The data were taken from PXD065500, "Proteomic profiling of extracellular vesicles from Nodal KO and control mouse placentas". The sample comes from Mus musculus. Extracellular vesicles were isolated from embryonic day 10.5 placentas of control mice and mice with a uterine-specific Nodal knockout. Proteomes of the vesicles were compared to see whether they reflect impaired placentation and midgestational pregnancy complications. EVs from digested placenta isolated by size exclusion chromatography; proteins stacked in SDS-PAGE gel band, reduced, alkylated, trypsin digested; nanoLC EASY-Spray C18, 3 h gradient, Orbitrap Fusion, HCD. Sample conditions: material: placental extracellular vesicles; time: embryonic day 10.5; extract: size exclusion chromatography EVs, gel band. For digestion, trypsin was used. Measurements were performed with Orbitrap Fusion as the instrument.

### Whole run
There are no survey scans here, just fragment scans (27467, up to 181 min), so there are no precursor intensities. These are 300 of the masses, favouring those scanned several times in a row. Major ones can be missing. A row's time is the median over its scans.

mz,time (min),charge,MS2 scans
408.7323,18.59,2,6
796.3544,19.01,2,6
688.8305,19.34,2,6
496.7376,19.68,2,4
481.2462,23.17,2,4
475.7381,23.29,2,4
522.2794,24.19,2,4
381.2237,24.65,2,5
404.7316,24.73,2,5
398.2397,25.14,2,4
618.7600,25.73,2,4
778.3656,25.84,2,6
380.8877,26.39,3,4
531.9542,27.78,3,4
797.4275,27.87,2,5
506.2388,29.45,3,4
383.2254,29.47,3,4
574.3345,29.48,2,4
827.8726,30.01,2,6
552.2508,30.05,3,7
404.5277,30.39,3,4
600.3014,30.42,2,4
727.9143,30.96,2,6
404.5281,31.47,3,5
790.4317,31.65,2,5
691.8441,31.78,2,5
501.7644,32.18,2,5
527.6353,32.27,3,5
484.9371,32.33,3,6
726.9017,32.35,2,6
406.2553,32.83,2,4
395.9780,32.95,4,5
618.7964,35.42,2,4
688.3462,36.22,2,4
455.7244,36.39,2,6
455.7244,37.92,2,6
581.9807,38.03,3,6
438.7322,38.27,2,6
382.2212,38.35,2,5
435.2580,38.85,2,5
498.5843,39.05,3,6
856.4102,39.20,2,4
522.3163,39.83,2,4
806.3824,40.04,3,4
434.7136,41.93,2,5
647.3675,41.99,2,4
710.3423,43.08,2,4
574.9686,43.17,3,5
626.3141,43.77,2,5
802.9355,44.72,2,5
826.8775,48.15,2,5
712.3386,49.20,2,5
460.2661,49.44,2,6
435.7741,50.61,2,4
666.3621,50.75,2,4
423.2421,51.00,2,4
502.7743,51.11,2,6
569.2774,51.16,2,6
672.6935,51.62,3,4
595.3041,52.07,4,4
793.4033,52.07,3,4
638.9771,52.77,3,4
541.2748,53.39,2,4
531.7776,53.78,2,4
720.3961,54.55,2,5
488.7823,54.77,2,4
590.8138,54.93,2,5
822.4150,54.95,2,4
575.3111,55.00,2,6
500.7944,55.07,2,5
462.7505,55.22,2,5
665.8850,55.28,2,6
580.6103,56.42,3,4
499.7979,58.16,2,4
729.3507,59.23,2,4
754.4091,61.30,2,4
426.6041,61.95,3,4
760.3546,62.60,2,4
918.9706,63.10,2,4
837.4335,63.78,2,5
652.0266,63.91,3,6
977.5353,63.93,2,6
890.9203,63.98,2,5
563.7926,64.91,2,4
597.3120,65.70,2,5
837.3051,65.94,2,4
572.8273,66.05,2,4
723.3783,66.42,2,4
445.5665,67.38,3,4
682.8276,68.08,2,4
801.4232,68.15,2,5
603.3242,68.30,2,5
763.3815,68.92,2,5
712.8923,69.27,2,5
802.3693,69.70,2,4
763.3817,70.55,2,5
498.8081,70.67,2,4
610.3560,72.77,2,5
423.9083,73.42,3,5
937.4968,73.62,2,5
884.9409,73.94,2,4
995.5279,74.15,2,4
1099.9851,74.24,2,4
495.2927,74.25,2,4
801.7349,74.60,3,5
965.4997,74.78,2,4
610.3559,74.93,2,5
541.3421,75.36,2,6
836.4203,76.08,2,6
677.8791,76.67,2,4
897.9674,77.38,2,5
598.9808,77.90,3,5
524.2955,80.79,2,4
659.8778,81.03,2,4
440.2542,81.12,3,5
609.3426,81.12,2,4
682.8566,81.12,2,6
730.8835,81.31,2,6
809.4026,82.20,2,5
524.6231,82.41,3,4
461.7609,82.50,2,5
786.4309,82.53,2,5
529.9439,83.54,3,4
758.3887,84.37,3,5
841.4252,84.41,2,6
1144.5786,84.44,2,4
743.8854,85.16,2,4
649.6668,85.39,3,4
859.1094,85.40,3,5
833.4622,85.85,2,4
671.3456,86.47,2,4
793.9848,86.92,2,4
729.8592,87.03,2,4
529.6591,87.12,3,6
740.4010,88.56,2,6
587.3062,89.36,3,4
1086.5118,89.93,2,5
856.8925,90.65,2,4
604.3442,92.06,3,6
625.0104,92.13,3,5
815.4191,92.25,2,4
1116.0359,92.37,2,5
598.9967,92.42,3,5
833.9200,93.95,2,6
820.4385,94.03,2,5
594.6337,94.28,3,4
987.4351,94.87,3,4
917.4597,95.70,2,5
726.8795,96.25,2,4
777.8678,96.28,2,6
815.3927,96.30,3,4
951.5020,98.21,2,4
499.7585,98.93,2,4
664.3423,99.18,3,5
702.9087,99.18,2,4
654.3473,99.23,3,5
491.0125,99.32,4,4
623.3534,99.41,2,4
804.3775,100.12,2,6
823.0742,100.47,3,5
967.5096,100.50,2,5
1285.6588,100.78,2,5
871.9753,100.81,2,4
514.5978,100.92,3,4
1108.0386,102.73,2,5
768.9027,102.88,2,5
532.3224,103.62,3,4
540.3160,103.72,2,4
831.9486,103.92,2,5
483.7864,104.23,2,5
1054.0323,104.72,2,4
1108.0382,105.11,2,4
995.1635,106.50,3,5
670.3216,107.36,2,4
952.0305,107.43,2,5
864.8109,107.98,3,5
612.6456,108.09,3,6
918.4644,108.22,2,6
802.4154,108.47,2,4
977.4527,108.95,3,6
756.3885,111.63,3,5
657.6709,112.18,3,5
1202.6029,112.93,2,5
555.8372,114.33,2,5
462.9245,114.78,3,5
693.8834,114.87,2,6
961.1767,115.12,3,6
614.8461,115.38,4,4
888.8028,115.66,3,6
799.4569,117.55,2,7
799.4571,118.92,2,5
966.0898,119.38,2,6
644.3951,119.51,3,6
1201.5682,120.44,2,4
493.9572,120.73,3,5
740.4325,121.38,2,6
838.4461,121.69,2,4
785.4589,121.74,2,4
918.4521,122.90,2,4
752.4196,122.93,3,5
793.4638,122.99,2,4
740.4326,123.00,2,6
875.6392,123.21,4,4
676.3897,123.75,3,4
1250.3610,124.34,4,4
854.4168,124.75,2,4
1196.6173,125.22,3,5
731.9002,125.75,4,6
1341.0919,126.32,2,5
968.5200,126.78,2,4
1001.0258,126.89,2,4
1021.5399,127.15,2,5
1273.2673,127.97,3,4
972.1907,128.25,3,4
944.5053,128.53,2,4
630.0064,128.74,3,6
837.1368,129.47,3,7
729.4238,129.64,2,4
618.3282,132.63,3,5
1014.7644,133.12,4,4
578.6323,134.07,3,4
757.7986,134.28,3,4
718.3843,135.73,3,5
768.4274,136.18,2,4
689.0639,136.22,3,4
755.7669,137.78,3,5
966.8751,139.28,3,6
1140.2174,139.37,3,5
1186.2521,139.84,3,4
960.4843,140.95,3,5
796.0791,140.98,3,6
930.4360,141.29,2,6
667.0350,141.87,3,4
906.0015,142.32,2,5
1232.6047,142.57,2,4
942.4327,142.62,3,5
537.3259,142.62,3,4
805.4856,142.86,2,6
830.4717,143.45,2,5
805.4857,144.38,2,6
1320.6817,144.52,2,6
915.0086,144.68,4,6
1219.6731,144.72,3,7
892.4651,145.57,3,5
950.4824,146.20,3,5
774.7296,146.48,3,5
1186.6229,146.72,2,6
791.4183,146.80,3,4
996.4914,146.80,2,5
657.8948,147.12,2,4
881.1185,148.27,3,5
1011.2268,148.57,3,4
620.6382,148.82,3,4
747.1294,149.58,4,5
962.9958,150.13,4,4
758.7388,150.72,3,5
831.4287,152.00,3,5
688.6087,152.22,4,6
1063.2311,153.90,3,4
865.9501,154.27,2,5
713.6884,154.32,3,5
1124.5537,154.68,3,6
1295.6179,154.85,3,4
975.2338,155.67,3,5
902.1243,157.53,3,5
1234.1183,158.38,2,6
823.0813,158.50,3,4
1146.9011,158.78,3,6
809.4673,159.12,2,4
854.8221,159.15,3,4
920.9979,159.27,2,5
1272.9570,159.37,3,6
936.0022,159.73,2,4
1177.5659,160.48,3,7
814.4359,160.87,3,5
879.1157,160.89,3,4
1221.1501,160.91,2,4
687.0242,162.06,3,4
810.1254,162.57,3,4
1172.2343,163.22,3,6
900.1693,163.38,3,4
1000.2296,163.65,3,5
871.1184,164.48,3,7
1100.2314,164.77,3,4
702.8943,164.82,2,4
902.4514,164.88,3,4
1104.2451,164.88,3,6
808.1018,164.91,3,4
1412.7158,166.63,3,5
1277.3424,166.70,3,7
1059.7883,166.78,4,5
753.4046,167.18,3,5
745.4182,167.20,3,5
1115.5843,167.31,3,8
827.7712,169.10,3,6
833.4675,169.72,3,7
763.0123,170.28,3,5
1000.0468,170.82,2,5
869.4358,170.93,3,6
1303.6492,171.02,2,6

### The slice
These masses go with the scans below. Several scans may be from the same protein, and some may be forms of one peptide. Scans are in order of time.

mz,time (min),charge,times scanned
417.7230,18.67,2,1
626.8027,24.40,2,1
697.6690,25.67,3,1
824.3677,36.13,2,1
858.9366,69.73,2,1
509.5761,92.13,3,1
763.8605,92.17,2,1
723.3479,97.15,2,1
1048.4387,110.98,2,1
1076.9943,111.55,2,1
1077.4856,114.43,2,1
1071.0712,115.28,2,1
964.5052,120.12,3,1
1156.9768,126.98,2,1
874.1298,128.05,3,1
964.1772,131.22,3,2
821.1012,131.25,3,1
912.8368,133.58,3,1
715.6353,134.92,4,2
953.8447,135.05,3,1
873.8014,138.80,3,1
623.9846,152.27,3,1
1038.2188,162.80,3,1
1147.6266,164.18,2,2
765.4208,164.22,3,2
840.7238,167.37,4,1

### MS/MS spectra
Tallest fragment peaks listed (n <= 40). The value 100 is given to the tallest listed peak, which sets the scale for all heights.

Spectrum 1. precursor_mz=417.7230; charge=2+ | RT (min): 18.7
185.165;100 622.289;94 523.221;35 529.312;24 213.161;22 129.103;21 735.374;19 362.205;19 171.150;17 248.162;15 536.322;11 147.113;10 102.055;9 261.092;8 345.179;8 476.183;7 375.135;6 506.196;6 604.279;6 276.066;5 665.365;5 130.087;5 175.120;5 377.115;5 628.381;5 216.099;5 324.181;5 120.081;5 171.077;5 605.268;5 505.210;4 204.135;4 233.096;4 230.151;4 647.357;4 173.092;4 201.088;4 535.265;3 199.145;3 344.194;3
Assignment: VIVC[+58.0055]NTK - probable
From: Galectin-3 (Lgals3, P16110)
Annotated peaks: 147.113 y1+, 248.162 y2+, 362.205 y3+, 523.221 y4+, 622.289 y5+, 735.374 y6+, 213.161 b2+, 129.103 y1-H2O+, 130.087 y1-NH3+, 230.151 y2-H2O+, 344.194 y3-H2O+, 345.179 y3-NH3+, 505.210 y4-H2O+, 506.196 y4-NH3+, 604.279 y5-H2O+, 605.268 y5-NH3+, 185.165 a2+, 216.099 internal NT, 233.096 internal VC[+58.0055]-CO, 261.092 internal VC[+58.0055], 276.066 internal C[+58.0055]N, 375.135 internal VC[+58.0055]N, 377.115 internal C[+58.0055]NT, 476.183 internal VC[+58.0055]NT

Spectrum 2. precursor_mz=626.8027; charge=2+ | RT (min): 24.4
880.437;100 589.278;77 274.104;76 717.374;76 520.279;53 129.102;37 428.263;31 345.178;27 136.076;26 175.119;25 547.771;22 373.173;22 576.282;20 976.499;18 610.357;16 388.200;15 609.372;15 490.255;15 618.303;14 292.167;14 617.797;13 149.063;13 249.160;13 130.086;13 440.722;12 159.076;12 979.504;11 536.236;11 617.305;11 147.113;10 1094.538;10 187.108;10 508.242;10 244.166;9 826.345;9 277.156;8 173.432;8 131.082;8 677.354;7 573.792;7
Assignment: TGDVYKC[+58.0055]PVGR - probable
From: Integrin alpha-1 (Itga1, Q3V3R4)
Annotated peaks: 175.119 y1+, 428.263 y4+, 589.278 y5+, 717.374 y6+, 880.437 y7+, 440.722 y7++, 979.504 y8+, 490.255 y8++, 1094.538 y9+, 547.771 y9++, 576.282 y10++, 159.076 b2+, 274.104 b3+, 373.173 b4+, 536.236 b5+, 131.082 a2+, 345.178 a4+, 508.242 a5+, 617.797 p-H2O++, 292.167 internal YK, 136.076 Y immonium, 618.303 p-H2O++ iso1

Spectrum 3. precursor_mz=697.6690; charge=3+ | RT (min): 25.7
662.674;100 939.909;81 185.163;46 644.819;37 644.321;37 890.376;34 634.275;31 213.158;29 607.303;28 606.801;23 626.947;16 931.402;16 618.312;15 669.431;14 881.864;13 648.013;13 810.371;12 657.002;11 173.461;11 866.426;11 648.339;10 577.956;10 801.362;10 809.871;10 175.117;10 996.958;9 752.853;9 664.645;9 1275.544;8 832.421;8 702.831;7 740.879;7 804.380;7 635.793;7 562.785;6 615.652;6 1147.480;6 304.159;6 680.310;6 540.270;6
Assignment: VIVC[+58.0055]NTKQDNNWGKEER - probable
From: Galectin-3 (Lgals3, P16110)
Annotated peaks: 175.117 y1+, 304.159 y2+, 618.312 y5+, 804.380 y6+, 1147.480 y9+, 1275.544 y10+, 752.853 y12++, 809.871 y13++, 890.376 y14++, 939.909 y15++, 626.947 y15+++, 664.645 y16+++, 213.158 b2+, 801.362 y13-NH3++, 881.864 y14-NH3++, 931.402 y15-NH3++, 635.793 b11-NH3++, 185.163 a2+, 810.371 y13++ iso1

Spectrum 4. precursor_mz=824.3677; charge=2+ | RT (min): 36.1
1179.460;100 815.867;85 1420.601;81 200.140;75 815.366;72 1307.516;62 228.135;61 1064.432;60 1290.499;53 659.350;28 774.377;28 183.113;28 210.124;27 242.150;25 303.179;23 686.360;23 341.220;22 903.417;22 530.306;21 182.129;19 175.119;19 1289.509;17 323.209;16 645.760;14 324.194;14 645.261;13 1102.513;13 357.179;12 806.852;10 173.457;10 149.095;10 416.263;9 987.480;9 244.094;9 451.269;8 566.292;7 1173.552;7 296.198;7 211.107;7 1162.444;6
Assignment: QVIQDC[+58.0055]EDENIQR - probable
From: Integrin alpha-1 (Itga1, Q3V3R4)
Annotated peaks: 175.119 y1+, 303.179 y2+, 416.263 y3+, 530.306 y4+, 659.350 y5+, 774.377 y6+, 903.417 y7+, 1064.432 y8+, 1179.460 y9+, 1307.516 y10+, 1420.601 y11+, 228.135 b2+, 341.220 b3+, 1162.444 y9-NH3+, 1289.509 y10-H2O+, 1290.499 y10-NH3+, 645.261 y10-H2O++, 210.124 b2-H2O+, 211.107 b2-NH3+, 323.209 b3-H2O+, 324.194 b3-NH3+, 451.269 b4-H2O+, 566.292 b5-H2O+, 200.140 a2+, 815.366 p-H2O++, 242.150 internal IQ, 244.094 internal QD, 357.179 internal IQD, 645.760 y10-H2O++ iso1, 815.867 p-H2O++ iso1

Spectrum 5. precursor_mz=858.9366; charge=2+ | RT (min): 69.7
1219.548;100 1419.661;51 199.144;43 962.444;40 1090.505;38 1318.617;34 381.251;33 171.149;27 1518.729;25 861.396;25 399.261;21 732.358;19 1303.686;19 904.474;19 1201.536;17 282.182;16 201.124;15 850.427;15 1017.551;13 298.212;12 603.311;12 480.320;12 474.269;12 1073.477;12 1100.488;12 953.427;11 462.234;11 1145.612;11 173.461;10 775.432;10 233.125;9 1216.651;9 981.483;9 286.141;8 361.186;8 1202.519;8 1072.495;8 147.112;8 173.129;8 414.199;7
Assignment: SPITVEWRAQSESAR - probable; else PSTQSAQIESLLNSNK - outside chance
From: H-2 class II histocompatibility antigen, A-D beta chain (H2-Ab1, P01921) (or a close relative)
Annotated peaks, assuming the first: 1090.505 y9+, 1219.548 y10+, 1318.617 y11+, 1419.661 y12+, 1072.495 y9-H2O+, 1073.477 y9-NH3+, 1201.536 y10-H2O+, 1202.519 y10-NH3+

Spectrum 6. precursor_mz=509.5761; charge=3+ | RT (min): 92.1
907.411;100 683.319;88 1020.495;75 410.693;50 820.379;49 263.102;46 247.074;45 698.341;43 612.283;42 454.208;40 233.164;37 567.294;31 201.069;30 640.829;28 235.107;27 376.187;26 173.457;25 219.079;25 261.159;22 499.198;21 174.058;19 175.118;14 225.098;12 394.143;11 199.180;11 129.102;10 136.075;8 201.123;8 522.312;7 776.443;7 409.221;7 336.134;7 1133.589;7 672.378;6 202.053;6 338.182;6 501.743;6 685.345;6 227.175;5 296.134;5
Assignment: MDFILSHALYC[+58.0055]R - probable
From: UDP-glucose:glycoprotein glucosyltransferase 1 (Uggt1, Q6P5E4)
Annotated peaks: 175.118 y1+, 336.134 y2+, 499.198 y3+, 612.283 y4+, 683.319 y5+, 820.379 y6+, 410.693 y6++, 907.411 y7+, 454.208 y7++, 1020.495 y8+, 1133.589 y9+, 567.294 y9++, 640.829 y10++, 698.341 y11++, 247.074 b2+, 394.143 b3+, 501.743 y8-H2O++, 219.079 a2+, 199.180 internal IL-CO, 201.123 internal LS, 225.098 internal SH, 227.175 internal IL, 233.164 internal FI-CO, 235.107 internal DF-CO, 261.159 internal FI, 263.102 internal DF, 296.134 internal SHA, 338.182 internal LSH, 376.187 internal DFI, 409.221 internal LSHA, 136.075 Y immonium

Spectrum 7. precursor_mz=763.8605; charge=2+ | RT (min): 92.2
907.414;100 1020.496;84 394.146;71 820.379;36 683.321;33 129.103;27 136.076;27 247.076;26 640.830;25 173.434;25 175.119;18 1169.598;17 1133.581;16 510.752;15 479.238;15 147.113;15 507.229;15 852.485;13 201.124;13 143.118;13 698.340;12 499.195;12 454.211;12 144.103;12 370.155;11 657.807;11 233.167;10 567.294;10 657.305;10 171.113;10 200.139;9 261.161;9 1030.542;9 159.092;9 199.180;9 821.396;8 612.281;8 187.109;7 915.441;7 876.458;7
Same neutral mass as scan 6, in a different charge state and at about the same time. Recurring here: that scan's y6+, y7+, y7++, y8+, y9+, y9++, y10++ and y11++.
Assignment: MDFILSHALYC[+58.0055]R - probable
From: UDP-glucose:glycoprotein glucosyltransferase 1 (Uggt1, Q6P5E4)
Annotated peaks: 175.119 y1+, 499.195 y3+, 612.281 y4+, 683.321 y5+, 820.379 y6+, 907.414 y7+, 454.211 y7++, 1020.496 y8+, 510.752 y8++, 1133.581 y9+, 567.294 y9++, 640.830 y10++, 698.340 y11++, 247.076 b2+, 394.146 b3+, 507.229 b4+, 915.441 b8+, 479.238 a4+, 201.124 internal LS, 233.167 internal FI-CO, 261.161 internal FI, 136.076 Y immonium, 821.396 y6+ iso1

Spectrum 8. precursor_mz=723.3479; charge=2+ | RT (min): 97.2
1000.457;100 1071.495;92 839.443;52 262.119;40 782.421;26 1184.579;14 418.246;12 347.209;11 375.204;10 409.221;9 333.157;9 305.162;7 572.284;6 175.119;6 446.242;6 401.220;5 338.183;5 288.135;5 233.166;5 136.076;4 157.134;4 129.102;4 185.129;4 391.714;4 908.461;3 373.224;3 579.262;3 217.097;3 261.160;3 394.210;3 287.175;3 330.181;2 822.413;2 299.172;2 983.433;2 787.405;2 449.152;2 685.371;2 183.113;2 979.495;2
Assignment: GGFLAC[+58.0055]GPLYAYR - probable
From: Integrin alpha-1 (Itga1, Q3V3R4)
Annotated peaks: 175.119 y1+, 338.183 y2+, 409.221 y3+, 572.284 y4+, 685.371 y5+, 782.421 y6+, 391.714 y6++, 839.443 y7+, 1000.457 y8+, 1071.495 y9+, 1184.579 y10+, 262.119 b3+, 375.204 b4+, 446.242 b5+, 822.413 y7-NH3+, 983.433 y8-NH3+, 347.209 a4+, 418.246 a5+, 157.134 internal LA-CO, 185.129 internal LA, 233.166 internal FL-CO, 261.160 internal FL, 136.076 Y immonium

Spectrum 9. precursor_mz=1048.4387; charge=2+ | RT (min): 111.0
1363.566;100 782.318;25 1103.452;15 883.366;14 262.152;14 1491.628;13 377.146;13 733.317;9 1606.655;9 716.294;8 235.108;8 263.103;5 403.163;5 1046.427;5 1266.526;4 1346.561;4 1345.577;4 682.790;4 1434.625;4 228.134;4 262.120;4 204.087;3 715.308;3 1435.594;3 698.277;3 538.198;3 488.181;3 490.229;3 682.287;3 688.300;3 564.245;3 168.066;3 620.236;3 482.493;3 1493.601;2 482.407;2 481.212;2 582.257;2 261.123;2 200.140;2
Assignment: DFNLDGAPYGYTPFC[+58.0055]DSR - probable
From: UDP-glucose:glycoprotein glucosyltransferase 1 (Uggt1, Q6P5E4)
Annotated peaks: 262.152 y2+, 538.198 y4+, 782.318 y6+, 883.366 y7+, 1046.427 y8+, 1103.452 y9+, 1266.526 y10+, 1363.566 y11+, 682.287 y11++, 1491.628 y13+, 1606.655 y14+, 263.103 b2+, 377.146 b3+, 490.229 b4+, 733.317 b7+, 715.308 b7-H2O+, 716.294 b7-NH3+, 235.108 a2+, 200.140 internal NL-CO, 228.134 internal NL, 261.123 internal PY, 262.120 internal FN, 481.212 internal PYGY, 582.257 internal PYGYT, 682.790 y11++ iso1

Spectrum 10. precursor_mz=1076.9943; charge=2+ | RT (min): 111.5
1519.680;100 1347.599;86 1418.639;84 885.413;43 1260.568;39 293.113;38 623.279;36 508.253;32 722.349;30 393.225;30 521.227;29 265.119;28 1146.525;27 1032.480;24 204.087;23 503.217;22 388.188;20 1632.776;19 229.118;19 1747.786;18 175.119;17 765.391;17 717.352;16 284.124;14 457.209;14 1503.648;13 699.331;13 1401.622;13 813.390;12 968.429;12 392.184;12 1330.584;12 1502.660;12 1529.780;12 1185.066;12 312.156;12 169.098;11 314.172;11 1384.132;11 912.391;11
Assignment: EYLDLTASNNFYVDDFAR - secure
From: UDP-glucose:glycoprotein glucosyltransferase 1 (Uggt1, Q6P5E4)
Annotated peaks: 175.119 y1+, 393.225 y3+, 508.253 y4+, 623.279 y5+, 722.349 y6+, 885.413 y7+, 1032.480 y8+, 1146.525 y9+, 1260.568 y10+, 1347.599 y11+, 1418.639 y12+, 1519.680 y13+, 1632.776 y14+, 1747.786 y15+, 293.113 b2+, 521.227 b4+, 1330.584 y11-NH3+, 1401.622 y12-NH3+, 1502.660 y13-NH3+, 388.188 b3-H2O+, 503.217 b4-H2O+, 717.352 b6-H2O+, 265.119 a2+, 229.118 internal LD, 392.184 internal YLD, 1503.648 y13-NH3+ iso1

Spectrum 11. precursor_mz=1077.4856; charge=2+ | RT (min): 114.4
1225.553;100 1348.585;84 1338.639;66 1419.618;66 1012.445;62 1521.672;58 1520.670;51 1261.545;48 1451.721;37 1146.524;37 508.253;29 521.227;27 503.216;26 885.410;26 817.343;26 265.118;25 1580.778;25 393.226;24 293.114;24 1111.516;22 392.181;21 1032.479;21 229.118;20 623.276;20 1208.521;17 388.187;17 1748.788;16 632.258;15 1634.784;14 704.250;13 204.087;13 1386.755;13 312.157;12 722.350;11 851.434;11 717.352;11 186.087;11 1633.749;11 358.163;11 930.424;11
Against scan 10, the neutral mass is about 0.98 Da heavier. Shared peaks include that scan's b4+, y3+, y4+, y5+, y6+, y7+, y8+ and y9+. Moved by the same mass: scan 10's y10+ to 1261.545, y11+ to 1348.585, y12+ to 1419.618, y13+ to 1520.670, y14+ to 1633.749.
Assignment: EYLDLTASN[Deamidated]NFYVDDFAR - secure
From: UDP-glucose:glycoprotein glucosyltransferase 1 (Uggt1, Q6P5E4)
Annotated peaks: 393.226 y3+, 508.253 y4+, 623.276 y5+, 722.350 y6+, 885.410 y7+, 1032.479 y8+, 1146.524 y9+, 1261.545 y10+, 1348.585 y11+, 1419.618 y12+, 1520.670 y13+, 1633.749 y14+, 1748.788 y15+, 293.114 b2+, 521.227 b4+, 388.187 b3-H2O+, 503.216 b4-H2O+, 717.352 b6-H2O+, 265.118 a2+, 229.118 internal LD, 392.181 internal YLD, 1521.672 y13+ iso1

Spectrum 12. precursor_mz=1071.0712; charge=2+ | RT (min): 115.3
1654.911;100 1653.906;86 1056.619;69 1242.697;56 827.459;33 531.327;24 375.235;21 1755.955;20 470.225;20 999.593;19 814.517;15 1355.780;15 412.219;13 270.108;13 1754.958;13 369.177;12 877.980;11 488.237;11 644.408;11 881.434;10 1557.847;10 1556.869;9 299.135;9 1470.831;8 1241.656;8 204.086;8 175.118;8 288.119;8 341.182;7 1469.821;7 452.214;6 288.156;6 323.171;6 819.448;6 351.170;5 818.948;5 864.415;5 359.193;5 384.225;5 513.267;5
Assignment: EASVTPSNLWGGQGLLGVSIR - secure
From: Golgi reassembly-stacking protein 2 (Gorasp2, Q99JX3)
Annotated peaks: 175.118 y1+, 375.235 y3+, 531.327 y5+, 644.408 y6+, 814.517 y8+, 999.593 y10+, 1056.619 y11+, 1242.697 y12+, 1355.780 y13+, 1469.821 y14+, 1556.869 y15+, 1653.906 y16+, 827.459 y16++, 1754.958 y17+, 877.980 y17++, 288.119 b3+, 488.237 b5+, 818.948 y16-NH3++, 270.108 b3-H2O+, 369.177 b4-H2O+, 470.225 b5-H2O+, 881.434 b9-H2O+, 288.156 internal SVT, 299.135 internal PSN, 359.193 internal ASVT, 412.219 internal PSNL, 819.448 y16-NH3++ iso1, 1470.831 y14+ iso1, 1557.847 y15+ iso1, 1654.911 y16+ iso1, 1755.955 y17+ iso1

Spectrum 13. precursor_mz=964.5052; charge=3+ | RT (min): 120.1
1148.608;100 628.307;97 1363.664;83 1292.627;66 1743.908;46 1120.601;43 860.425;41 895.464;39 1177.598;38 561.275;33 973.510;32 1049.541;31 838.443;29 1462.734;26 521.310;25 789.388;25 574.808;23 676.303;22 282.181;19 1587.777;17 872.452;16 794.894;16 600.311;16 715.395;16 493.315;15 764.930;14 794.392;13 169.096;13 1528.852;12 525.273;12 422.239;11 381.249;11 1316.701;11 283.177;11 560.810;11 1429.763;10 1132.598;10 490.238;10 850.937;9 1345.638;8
Assignment: DRGEAVPLGPGVPALVAN[Deamidated]GFLALDASNNR - secure
From: Uncharacterized protein KIAA2013 (Kiaa2013, Q91X21)
Annotated peaks: 490.238 y4+, 561.275 y5+, 676.303 y6+, 789.388 y7+, 860.425 y8+, 973.510 y9+, 1177.598 y11+, 1292.627 y12+, 1363.664 y13+, 1462.734 y14+, 1743.908 y17+, 872.452 y17++, 628.307 b6+, 838.443 b8+, 895.464 b9+, 1049.541 b11+, 525.273 b11++, 1148.608 b12+, 574.808 b12++, 1316.701 b14+, 715.395 b15++, 1528.852 b16+, 764.930 b16++, 600.311 a6+, 1120.601 a12+, 169.096 internal PA, 282.181 internal PAL, 381.249 internal AVPL, 422.239 internal PLGPG, 521.310 internal PLGPGV

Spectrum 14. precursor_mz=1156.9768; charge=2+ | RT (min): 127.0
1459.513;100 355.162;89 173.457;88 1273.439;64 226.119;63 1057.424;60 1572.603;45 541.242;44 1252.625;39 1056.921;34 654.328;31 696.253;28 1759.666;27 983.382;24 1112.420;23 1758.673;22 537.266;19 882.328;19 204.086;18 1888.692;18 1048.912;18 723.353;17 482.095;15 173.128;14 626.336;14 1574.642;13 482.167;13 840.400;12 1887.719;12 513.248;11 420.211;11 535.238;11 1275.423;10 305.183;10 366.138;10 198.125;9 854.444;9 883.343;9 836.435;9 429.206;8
Assignment: SLPQEWLWC[+58.0055]ETWC[+58.0055]DDASK - probable
From: UDP-glucose:glycoprotein glucosyltransferase 1 (Uggt1, Q6P5E4)
Annotated peaks: 305.183 y3+, 420.211 y4+, 535.238 y5+, 696.253 y6+, 882.328 y7+, 983.382 y8+, 1112.420 y9+, 1273.439 y10+, 1459.513 y11+, 1572.603 y12+, 1758.673 y13+, 1887.719 y14+, 1056.921 y16++, 854.444 b7+, 537.266 b5-H2O+, 723.353 b6-H2O+, 836.435 b7-H2O+, 173.128 a2+, 198.125 internal PQ-CO, 226.119 internal PQ, 355.162 internal PQE, 541.242 internal PQEW, 654.328 internal PQEWL, 840.400 internal PQEWLW, 883.343 y7+ iso1, 1057.424 y16++ iso1, 1759.666 y13+ iso1, 1888.692 y14+ iso1

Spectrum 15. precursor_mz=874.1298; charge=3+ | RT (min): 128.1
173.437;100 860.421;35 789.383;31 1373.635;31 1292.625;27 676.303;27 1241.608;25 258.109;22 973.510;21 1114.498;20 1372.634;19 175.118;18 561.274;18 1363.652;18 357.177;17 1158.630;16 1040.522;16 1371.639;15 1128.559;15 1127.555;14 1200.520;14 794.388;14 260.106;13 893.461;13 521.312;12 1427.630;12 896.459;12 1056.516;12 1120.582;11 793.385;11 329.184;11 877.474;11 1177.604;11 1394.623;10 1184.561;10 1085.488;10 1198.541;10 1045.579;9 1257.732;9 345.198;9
Assignment: GEAVPLGPGVPALVAN[Deamidated]GFLALDASNNR - uncertain
From: Uncharacterized protein KIAA2013 (Kiaa2013, Q91X21), if the peptide is right
Annotated peaks: 175.118 y1+, 561.274 y5+, 676.303 y6+, 789.383 y7+, 860.421 y8+, 973.510 y9+, 1120.582 y10+, 1177.604 y11+, 1292.625 y12+, 1363.652 y13+, 258.109 b3+, 357.177 b4+, 877.474 b10+, 1045.579 b12+, 1158.630 b13+, 1257.732 b14+, 329.184 a4+, 521.312 internal PLGPGV

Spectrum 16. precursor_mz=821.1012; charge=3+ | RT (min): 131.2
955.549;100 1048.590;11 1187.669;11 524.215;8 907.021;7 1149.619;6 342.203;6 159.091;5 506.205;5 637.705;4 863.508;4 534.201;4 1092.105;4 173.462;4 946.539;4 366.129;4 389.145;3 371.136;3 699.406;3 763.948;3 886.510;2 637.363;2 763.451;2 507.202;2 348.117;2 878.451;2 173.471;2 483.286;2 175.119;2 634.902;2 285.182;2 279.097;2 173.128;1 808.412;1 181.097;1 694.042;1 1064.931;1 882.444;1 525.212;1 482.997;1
Assignment: YN[Deamidated]SWPSSLQELLRPTFPGVIR - probable
From: UDP-glucose:glycoprotein glucosyltransferase 1 (Uggt1, Q6P5E4)
Annotated peaks: 175.119 y1+, 886.510 y8+, 634.902 y11++, 699.406 y12++, 763.451 y13++, 863.508 y15++, 907.021 y16++, 955.549 y17++, 1048.590 y18++, 1092.105 y19++, 1149.619 y20++, 279.097 b2+, 366.129 b3+, 946.539 y17-H2O++, 348.117 b3-H2O+, 534.201 b4-H2O+, 878.451 b15-H2O++, 371.136 internal N[Deamidated]SW-H2O, 389.145 internal N[Deamidated]SW, 159.091 W immonium, 763.948 y13++ iso1

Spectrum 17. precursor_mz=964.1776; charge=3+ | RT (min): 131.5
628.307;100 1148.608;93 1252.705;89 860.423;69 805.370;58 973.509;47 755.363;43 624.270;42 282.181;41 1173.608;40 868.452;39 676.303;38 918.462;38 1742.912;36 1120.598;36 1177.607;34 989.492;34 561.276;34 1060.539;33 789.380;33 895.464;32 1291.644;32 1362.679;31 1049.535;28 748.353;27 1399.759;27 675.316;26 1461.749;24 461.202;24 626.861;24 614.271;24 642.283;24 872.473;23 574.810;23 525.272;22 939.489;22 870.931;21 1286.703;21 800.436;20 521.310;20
Compared with scan 13, the neutral mass is about 0.98 Da lighter. The peaks in common include scan 13's b12+, b12++, y5+, y6+, y7+, y8+, y9+ and y11+. Moved by the same mass: scan 13's y12+ to 1291.644, y13+ to 1362.679, y14+ to 1461.749, y17+ to 1742.912.
Assignment: DRGEAVPLGPGVPALVANGFLALDASNNR - secure
From: Uncharacterized protein KIAA2013 (Kiaa2013, Q91X21)
Annotated peaks: 561.276 y5+, 676.303 y6+, 789.380 y7+, 860.423 y8+, 973.509 y9+, 1177.607 y11+, 1291.644 y12+, 1362.679 y13+, 1461.749 y14+, 1742.912 y17+, 628.307 b6+, 895.464 b9+, 1049.535 b11+, 525.272 b11++, 1148.608 b12+, 574.810 b12++, 282.181 internal PAL, 521.310 internal PLGPGV

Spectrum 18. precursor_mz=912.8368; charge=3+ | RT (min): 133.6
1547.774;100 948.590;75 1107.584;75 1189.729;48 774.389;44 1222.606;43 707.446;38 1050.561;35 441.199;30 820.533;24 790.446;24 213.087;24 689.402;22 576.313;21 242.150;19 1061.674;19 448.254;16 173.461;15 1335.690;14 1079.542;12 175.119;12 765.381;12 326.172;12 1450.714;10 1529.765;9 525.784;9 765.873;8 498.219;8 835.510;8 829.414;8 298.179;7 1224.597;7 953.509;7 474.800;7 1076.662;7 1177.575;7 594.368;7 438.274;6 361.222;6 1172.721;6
Assignment: LPGLGLGVLQLQPDLDGPYTLQSSVR - secure
From: Alpha-mannosidase 2x (Man2a2, Q8BRK9)
Annotated peaks: 175.119 y1+, 361.222 y3+, 448.254 y4+, 576.313 y5+, 689.402 y6+, 790.446 y7+, 953.509 y8+, 1050.561 y9+, 525.784 y9++, 1107.584 y10+, 1222.606 y11+, 1335.690 y12+, 1450.714 y13+, 1547.774 y14+, 774.389 y14++, 438.274 b5+, 707.446 b8+, 820.533 b9+, 948.590 b10+, 1061.674 b11+, 1189.729 b12+, 1529.765 y14-H2O+, 765.381 y14-H2O++, 765.873 y14-NH3++, 829.414 y15-H2O++, 1172.721 b12-NH3+, 213.087 internal PD, 242.150 internal LQ, 326.172 internal PDL, 441.199 internal PDLD, 498.219 internal PDLDG

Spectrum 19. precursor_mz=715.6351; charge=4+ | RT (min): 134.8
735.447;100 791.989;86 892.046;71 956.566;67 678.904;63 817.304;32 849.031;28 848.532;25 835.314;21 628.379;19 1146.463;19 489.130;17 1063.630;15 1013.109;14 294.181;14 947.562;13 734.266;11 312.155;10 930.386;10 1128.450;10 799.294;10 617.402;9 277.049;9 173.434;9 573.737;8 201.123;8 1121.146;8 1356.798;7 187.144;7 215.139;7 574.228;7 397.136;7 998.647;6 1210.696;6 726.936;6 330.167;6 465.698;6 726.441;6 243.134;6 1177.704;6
Assignment: QTC[+58.0055]DLDTLESLLLTAADRPKPLLFK - probable
From: UDP-glucose:glycoprotein glucosyltransferase 1 (Uggt1, Q6P5E4)
Annotated peaks: 294.181 y2+, 617.402 y5+, 998.647 y8+, 628.379 y11++, 1356.798 y12+, 678.904 y12++, 735.447 y13++, 791.989 y14++, 848.532 y15++, 892.046 y16++, 956.566 y17++, 1013.109 y18++, 1063.630 y19++, 1121.146 y20++, 734.266 b6+, 835.314 b7+, 726.441 y13-H2O++, 726.936 y13-NH3++, 947.562 y17-H2O++, 489.130 b4-NH3+, 817.304 b7-H2O+, 930.386 b8-H2O+, 1146.463 b10-H2O+, 187.144 internal TL-CO, 201.123 internal SL, 215.139 internal TL, 243.134 internal LE, 277.049 internal C[+58.0055]D, 312.155 internal LDT-H2O, 330.167 internal LDT, 849.031 y15++ iso1

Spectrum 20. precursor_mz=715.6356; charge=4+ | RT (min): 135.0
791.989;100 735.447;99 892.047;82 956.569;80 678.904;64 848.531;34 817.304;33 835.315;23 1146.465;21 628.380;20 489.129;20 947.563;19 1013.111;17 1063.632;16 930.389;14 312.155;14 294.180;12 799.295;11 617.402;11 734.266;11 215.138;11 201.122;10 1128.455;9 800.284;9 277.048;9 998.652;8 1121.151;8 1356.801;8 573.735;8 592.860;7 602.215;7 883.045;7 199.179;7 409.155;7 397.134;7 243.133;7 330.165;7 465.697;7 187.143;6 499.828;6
The same precursor as scan 19 and at about the same time. Recurring here: scan 19's y13++, y14++, y15++, y16++, y17++, y18++, y19++ and y20++.
Assignment: QTC[+58.0055]DLDTLESLLLTAADRPKPLLFK - probable
From: UDP-glucose:glycoprotein glucosyltransferase 1 (Uggt1, Q6P5E4)
Annotated peaks: 294.180 y2+, 617.402 y5+, 998.652 y8+, 499.828 y8++, 592.860 y10++, 628.380 y11++, 1356.801 y12+, 678.904 y12++, 735.447 y13++, 791.989 y14++, 848.531 y15++, 892.047 y16++, 956.569 y17++, 1013.111 y18++, 1063.632 y19++, 1121.151 y20++, 734.266 b6+, 835.315 b7+, 883.045 y16-H2O++, 947.563 y17-H2O++, 489.129 b4-NH3+, 602.215 b5-NH3+, 817.304 b7-H2O+, 930.389 b8-H2O+, 1146.465 b10-H2O+, 187.143 internal TL-CO, 201.122 internal SL, 215.138 internal TL, 243.133 internal LE, 277.048 internal C[+58.0055]D, 312.155 internal LDT-H2O, 330.165 internal LDT

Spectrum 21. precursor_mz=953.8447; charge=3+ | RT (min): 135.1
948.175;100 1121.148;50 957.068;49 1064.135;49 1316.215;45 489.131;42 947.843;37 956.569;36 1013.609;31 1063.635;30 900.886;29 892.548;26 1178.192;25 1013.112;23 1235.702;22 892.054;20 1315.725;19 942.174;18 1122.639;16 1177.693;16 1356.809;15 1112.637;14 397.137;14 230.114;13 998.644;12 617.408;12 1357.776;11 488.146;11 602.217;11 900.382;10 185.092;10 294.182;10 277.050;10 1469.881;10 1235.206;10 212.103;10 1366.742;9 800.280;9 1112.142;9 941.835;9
The same neutral mass as scan 19, in a different charge state and at about the same time. Recurring here: that scan's y5+, y8+, y12+, y16++, y17++, y18++, y19++ and y20++.
Assignment: QTC[+58.0055]DLDTLESLLLTAADRPKPLLFK - probable
From: UDP-glucose:glycoprotein glucosyltransferase 1 (Uggt1, Q6P5E4)
Annotated peaks: 294.182 y2+, 617.408 y5+, 998.644 y8+, 1356.809 y12+, 1469.881 y13+, 892.054 y16++, 956.569 y17++, 1013.112 y18++, 1063.635 y19++, 1121.148 y20++, 1177.693 y21++, 1235.206 y22++, 1315.725 y23++, 230.114 b2+, 1112.142 y20-H2O++, 1112.637 y20-NH3++, 212.103 b2-H2O+, 488.146 b4-H2O+, 489.131 b4-NH3+, 602.217 b5-NH3+, 947.843 p-H2O+++, 948.175 p-NH3+++, 277.050 internal C[+58.0055]D, 892.548 y16++ iso1, 957.068 y17++ iso1, 1013.609 y18++ iso1, 1064.135 y19++ iso1, 1178.192 y21++ iso1, 1235.702 y22++ iso1, 1316.215 y23++ iso1

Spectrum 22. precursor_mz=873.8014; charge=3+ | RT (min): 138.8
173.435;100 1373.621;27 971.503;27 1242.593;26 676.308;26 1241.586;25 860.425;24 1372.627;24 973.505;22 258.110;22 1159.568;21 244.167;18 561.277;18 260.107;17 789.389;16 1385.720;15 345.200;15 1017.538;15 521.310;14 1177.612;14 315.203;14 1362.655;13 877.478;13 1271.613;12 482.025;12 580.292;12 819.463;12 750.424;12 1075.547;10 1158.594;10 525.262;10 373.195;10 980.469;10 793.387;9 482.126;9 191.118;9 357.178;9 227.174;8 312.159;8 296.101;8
Compared with scan 17, this peptide measures about 271.13 Da lighter. The peaks in common include that scan's y5+, y6+, y7+, y8+, y9+ and y11+. Shifted by that mass: scan 17's b6+ to 357.178 (b4+ here), b12+ to 877.478 (b10+ here).
Assignment: GEAVPLGPGVPALVANGFLALDASNNR - probable
From: Uncharacterized protein KIAA2013 (Kiaa2013, Q91X21)
Annotated peaks: 561.277 y5+, 676.308 y6+, 789.389 y7+, 860.425 y8+, 973.505 y9+, 1177.612 y11+, 258.110 b3+, 357.178 b4+, 877.478 b10+, 580.292 y11-H2O++, 521.310 internal PLGPGV

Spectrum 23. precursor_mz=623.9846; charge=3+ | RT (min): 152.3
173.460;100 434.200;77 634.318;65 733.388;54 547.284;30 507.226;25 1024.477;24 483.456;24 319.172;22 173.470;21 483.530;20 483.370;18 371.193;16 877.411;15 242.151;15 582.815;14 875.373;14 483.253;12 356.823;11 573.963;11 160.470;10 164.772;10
Assignment: AGLEPFFDFIVSIN[Deamidated]GSR - probable
From: Golgi reassembly-stacking protein 2 (Gorasp2, Q99JX3)
Annotated peaks: 319.172 y3+, 434.200 y4+, 547.284 y5+, 634.318 y6+, 733.388 y7+, 242.151 b3+, 371.193 b4+, 877.411 b8+, 1024.477 b9+, 507.226 internal PFFD

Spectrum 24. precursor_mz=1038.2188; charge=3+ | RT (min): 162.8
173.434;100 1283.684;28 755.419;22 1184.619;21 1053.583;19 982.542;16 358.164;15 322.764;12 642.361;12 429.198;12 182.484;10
Assignment: GLQFTLGTSANPTIVDTIVMANLGYFQLK - uncertain
From: UDP-glucose:glycoprotein glucosyltransferase 1 (Uggt1, Q6P5E4), if the peptide is right
Annotated peaks: 755.419 y6+, 982.542 y8+, 1053.583 y9+, 1184.619 y10+, 1283.684 y11+, 642.361 y11++

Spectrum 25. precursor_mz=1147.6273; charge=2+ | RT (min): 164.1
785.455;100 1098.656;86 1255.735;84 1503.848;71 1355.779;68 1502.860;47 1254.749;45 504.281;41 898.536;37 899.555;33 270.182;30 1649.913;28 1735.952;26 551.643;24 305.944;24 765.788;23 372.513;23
Assignment: IVGLC[+58.0055]TFFTGVSLLPAISIER - probable
From: Mas-related G-protein coupled receptor member F (Mrgprf, Q8VCJ6)
Annotated peaks: 504.281 y4+, 785.455 y7+, 898.536 y8+, 1098.656 y10+, 1254.749 y12+, 1355.779 y13+, 1502.860 y14+, 1649.913 y15+, 270.182 b3+, 899.555 y8+ iso1, 1503.848 y14+ iso1

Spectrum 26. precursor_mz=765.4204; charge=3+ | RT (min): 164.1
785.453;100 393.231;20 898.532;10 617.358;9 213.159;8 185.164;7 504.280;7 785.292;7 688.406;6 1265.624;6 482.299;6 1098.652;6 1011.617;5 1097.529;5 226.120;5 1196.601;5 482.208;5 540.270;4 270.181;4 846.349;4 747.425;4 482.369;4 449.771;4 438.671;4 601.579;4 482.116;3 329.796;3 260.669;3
Same neutral mass as scan 25, in a different charge state and at about the same time. Recurring here: that scan's b3+, y4+, y7+, y8+ and y10+.
Assignment: IVGLC[+58.0055]TFFTGVSLLPAISIER - probable
From: Mas-related G-protein coupled receptor member F (Mrgprf, Q8VCJ6)
Annotated peaks: 504.280 y4+, 617.358 y5+, 688.406 y6+, 785.453 y7+, 393.231 y7++, 898.532 y8+, 449.771 y8++, 1011.617 y9+, 1098.652 y10+, 213.159 b2+, 270.181 b3+, 1097.529 b10+, 1196.601 b11+, 1265.624 b12-H2O+, 185.164 a2+, 482.299 internal PAISI

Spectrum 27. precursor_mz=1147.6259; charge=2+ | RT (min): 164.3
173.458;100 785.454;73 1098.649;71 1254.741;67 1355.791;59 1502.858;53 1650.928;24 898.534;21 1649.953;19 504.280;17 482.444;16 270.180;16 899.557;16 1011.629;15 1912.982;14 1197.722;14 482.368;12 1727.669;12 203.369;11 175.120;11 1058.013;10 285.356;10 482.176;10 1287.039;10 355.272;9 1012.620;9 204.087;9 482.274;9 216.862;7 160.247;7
Same neutral mass as scan 26, in a different charge state and at about the same time. The peaks in common include scan 26's b3+, y4+, y7+, y8+, y9+ and y10+.
Assignment: IVGLC[+58.0055]TFFTGVSLLPAISIER - probable
From: Mas-related G-protein coupled receptor member F (Mrgprf, Q8VCJ6)
Annotated peaks: 175.120 y1+, 504.280 y4+, 785.454 y7+, 898.534 y8+, 1011.629 y9+, 1098.649 y10+, 1197.722 y11+, 1254.741 y12+, 1355.791 y13+, 1502.858 y14+, 1649.953 y15+, 270.180 b3+, 1012.620 y9+ iso1

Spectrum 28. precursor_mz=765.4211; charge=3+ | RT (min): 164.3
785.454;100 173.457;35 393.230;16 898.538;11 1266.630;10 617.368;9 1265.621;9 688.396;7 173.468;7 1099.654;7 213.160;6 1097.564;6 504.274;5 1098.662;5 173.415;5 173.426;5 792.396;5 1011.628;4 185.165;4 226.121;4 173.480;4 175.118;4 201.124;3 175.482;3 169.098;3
Same neutral mass as scan 25, in a different charge state and at about the same time. Shared peaks include scan 25's y4+, y7+, y8+ and y10+.
Assignment: IVGLC[+58.0055]TFFTGVSLLPAISIER - probable
From: Mas-related G-protein coupled receptor member F (Mrgprf, Q8VCJ6)
Annotated peaks: 175.118 y1+, 504.274 y4+, 617.368 y5+, 688.396 y6+, 785.454 y7+, 393.230 y7++, 898.538 y8+, 1011.628 y9+, 1098.662 y10+, 213.160 b2+, 792.396 b7+, 1097.564 b10+, 1265.621 b12-H2O+, 185.165 a2+, 169.098 internal PA, 201.124 internal SL, 1099.654 y10+ iso1, 1266.630 b12-H2O+ iso1

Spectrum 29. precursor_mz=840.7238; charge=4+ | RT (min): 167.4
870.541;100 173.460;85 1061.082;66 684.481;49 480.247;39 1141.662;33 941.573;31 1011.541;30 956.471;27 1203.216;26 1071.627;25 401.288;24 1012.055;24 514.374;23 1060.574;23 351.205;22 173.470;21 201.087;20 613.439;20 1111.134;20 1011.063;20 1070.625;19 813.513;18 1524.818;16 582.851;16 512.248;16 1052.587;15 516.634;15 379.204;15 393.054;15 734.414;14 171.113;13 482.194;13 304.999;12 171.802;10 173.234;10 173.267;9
Assignment: EPAVTPDFVPFVQLRPLNVVAEAGEAVLLLR - probable
From: Uncharacterized protein KIAA2013 (Kiaa2013, Q91X21)
Annotated peaks: 401.288 y3+, 514.374 y4+, 613.439 y5+, 684.481 y6+, 813.513 y7+, 870.541 y8+, 941.573 y9+, 1070.625 y10+, 1141.662 y11+, 956.471 b9+, 1011.063 b18++, 1060.574 b19++, 1071.627 y20-H2O++, 379.204 b4-H2O+, 480.247 b5-H2O+, 171.113 internal AV, 201.087 internal AE

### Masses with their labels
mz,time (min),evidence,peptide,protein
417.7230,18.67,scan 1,VIVC[+58.0055]NTK,Lgals3
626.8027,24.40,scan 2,TGDVYKC[+58.0055]PVGR,Itga1
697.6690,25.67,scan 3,VIVC[+58.0055]NTKQDNNWGKEER,Lgals3
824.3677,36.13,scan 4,QVIQDC[+58.0055]EDENIQR,Itga1
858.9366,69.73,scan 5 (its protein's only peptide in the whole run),SPITVEWRAQSESAR,H2-Ab1 (or a close relative) (rests on one peptide)
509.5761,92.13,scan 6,MDFILSHALYC[+58.0055]R,Uggt1
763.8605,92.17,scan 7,MDFILSHALYC[+58.0055]R,Uggt1
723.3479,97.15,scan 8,GGFLAC[+58.0055]GPLYAYR,Itga1
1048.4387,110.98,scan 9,DFNLDGAPYGYTPFC[+58.0055]DSR,Uggt1
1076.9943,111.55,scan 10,EYLDLTASNNFYVDDFAR,Uggt1
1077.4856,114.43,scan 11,EYLDLTASN[Deamidated]NFYVDDFAR,Uggt1
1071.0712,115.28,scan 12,EASVTPSNLWGGQGLLGVSIR,Gorasp2
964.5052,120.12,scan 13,DRGEAVPLGPGVPALVAN[Deamidated]GFLALDASNNR,Kiaa2013
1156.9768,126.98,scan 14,SLPQEWLWC[+58.0055]ETWC[+58.0055]DDASK,Uggt1
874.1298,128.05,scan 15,GEAVPLGPGVPALVAN[Deamidated]GFLALDASNNR (only a guess),"Kiaa2013, if the peptide is right"
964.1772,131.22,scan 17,DRGEAVPLGPGVPALVANGFLALDASNNR,Kiaa2013
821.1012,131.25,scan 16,YN[Deamidated]SWPSSLQELLRPTFPGVIR,Uggt1
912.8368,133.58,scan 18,LPGLGLGVLQLQPDLDGPYTLQSSVR,Man2a2
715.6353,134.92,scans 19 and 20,QTC[+58.0055]DLDTLESLLLTAADRPKPLLFK,Uggt1
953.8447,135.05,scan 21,QTC[+58.0055]DLDTLESLLLTAADRPKPLLFK,Uggt1
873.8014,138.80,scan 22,GEAVPLGPGVPALVANGFLALDASNNR,Kiaa2013
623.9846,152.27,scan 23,AGLEPFFDFIVSIN[Deamidated]GSR,Gorasp2
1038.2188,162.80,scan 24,GLQFTLGTSANPTIVDTIVMANLGYFQLK (uncertain),"Uggt1, if the peptide is right"
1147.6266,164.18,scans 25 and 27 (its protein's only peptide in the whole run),IVGLC[+58.0055]TFFTGVSLLPAISIER,Mrgprf (rests on one peptide)
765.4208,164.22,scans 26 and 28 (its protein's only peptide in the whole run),IVGLC[+58.0055]TFFTGVSLLPAISIER,Mrgprf (rests on one peptide)
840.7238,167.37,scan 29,EPAVTPDFVPFVQLRPLNVVAEAGEAVLLLR,Kiaa2013

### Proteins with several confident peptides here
- Scans 1 and 3: 2 peptides of Galectin-3 (Lgals3, P16110). These scans cover residues 184-200 of its 264 residues.
- Scans 2, 4 and 8: 3 peptides of Integrin alpha-1 (Itga1, Q3V3R4). These scans cover residues 76-86, 125-137 and 292-304 of its 1179 residues.
- Scans 6, 7, 9, 10, 11, 14, 16, 19, 20 and 21: 6 peptides of UDP-glucose:glycoprotein glucosyltransferase 1 (Uggt1, Q6P5E4). These scans cover residues 157-181, 470-490, 705-722, 870-881, 1372-1389 and 1467-1484 of its 1551 residues. Scan 24 may belong here too.
- Scans 12 and 23: 2 peptides of Golgi reassembly-stacking protein 2 (Gorasp2, Q99JX3). These scans cover residues 31-47 and 81-101 of its 451 residues.
- Scans 13, 17, 22 and 29: 3 peptides of Uncharacterized protein KIAA2013 (Kiaa2013, Q91X21). These scans cover residues 78-106 and 115-145 of its 634 residues. Scan 15 may belong here too.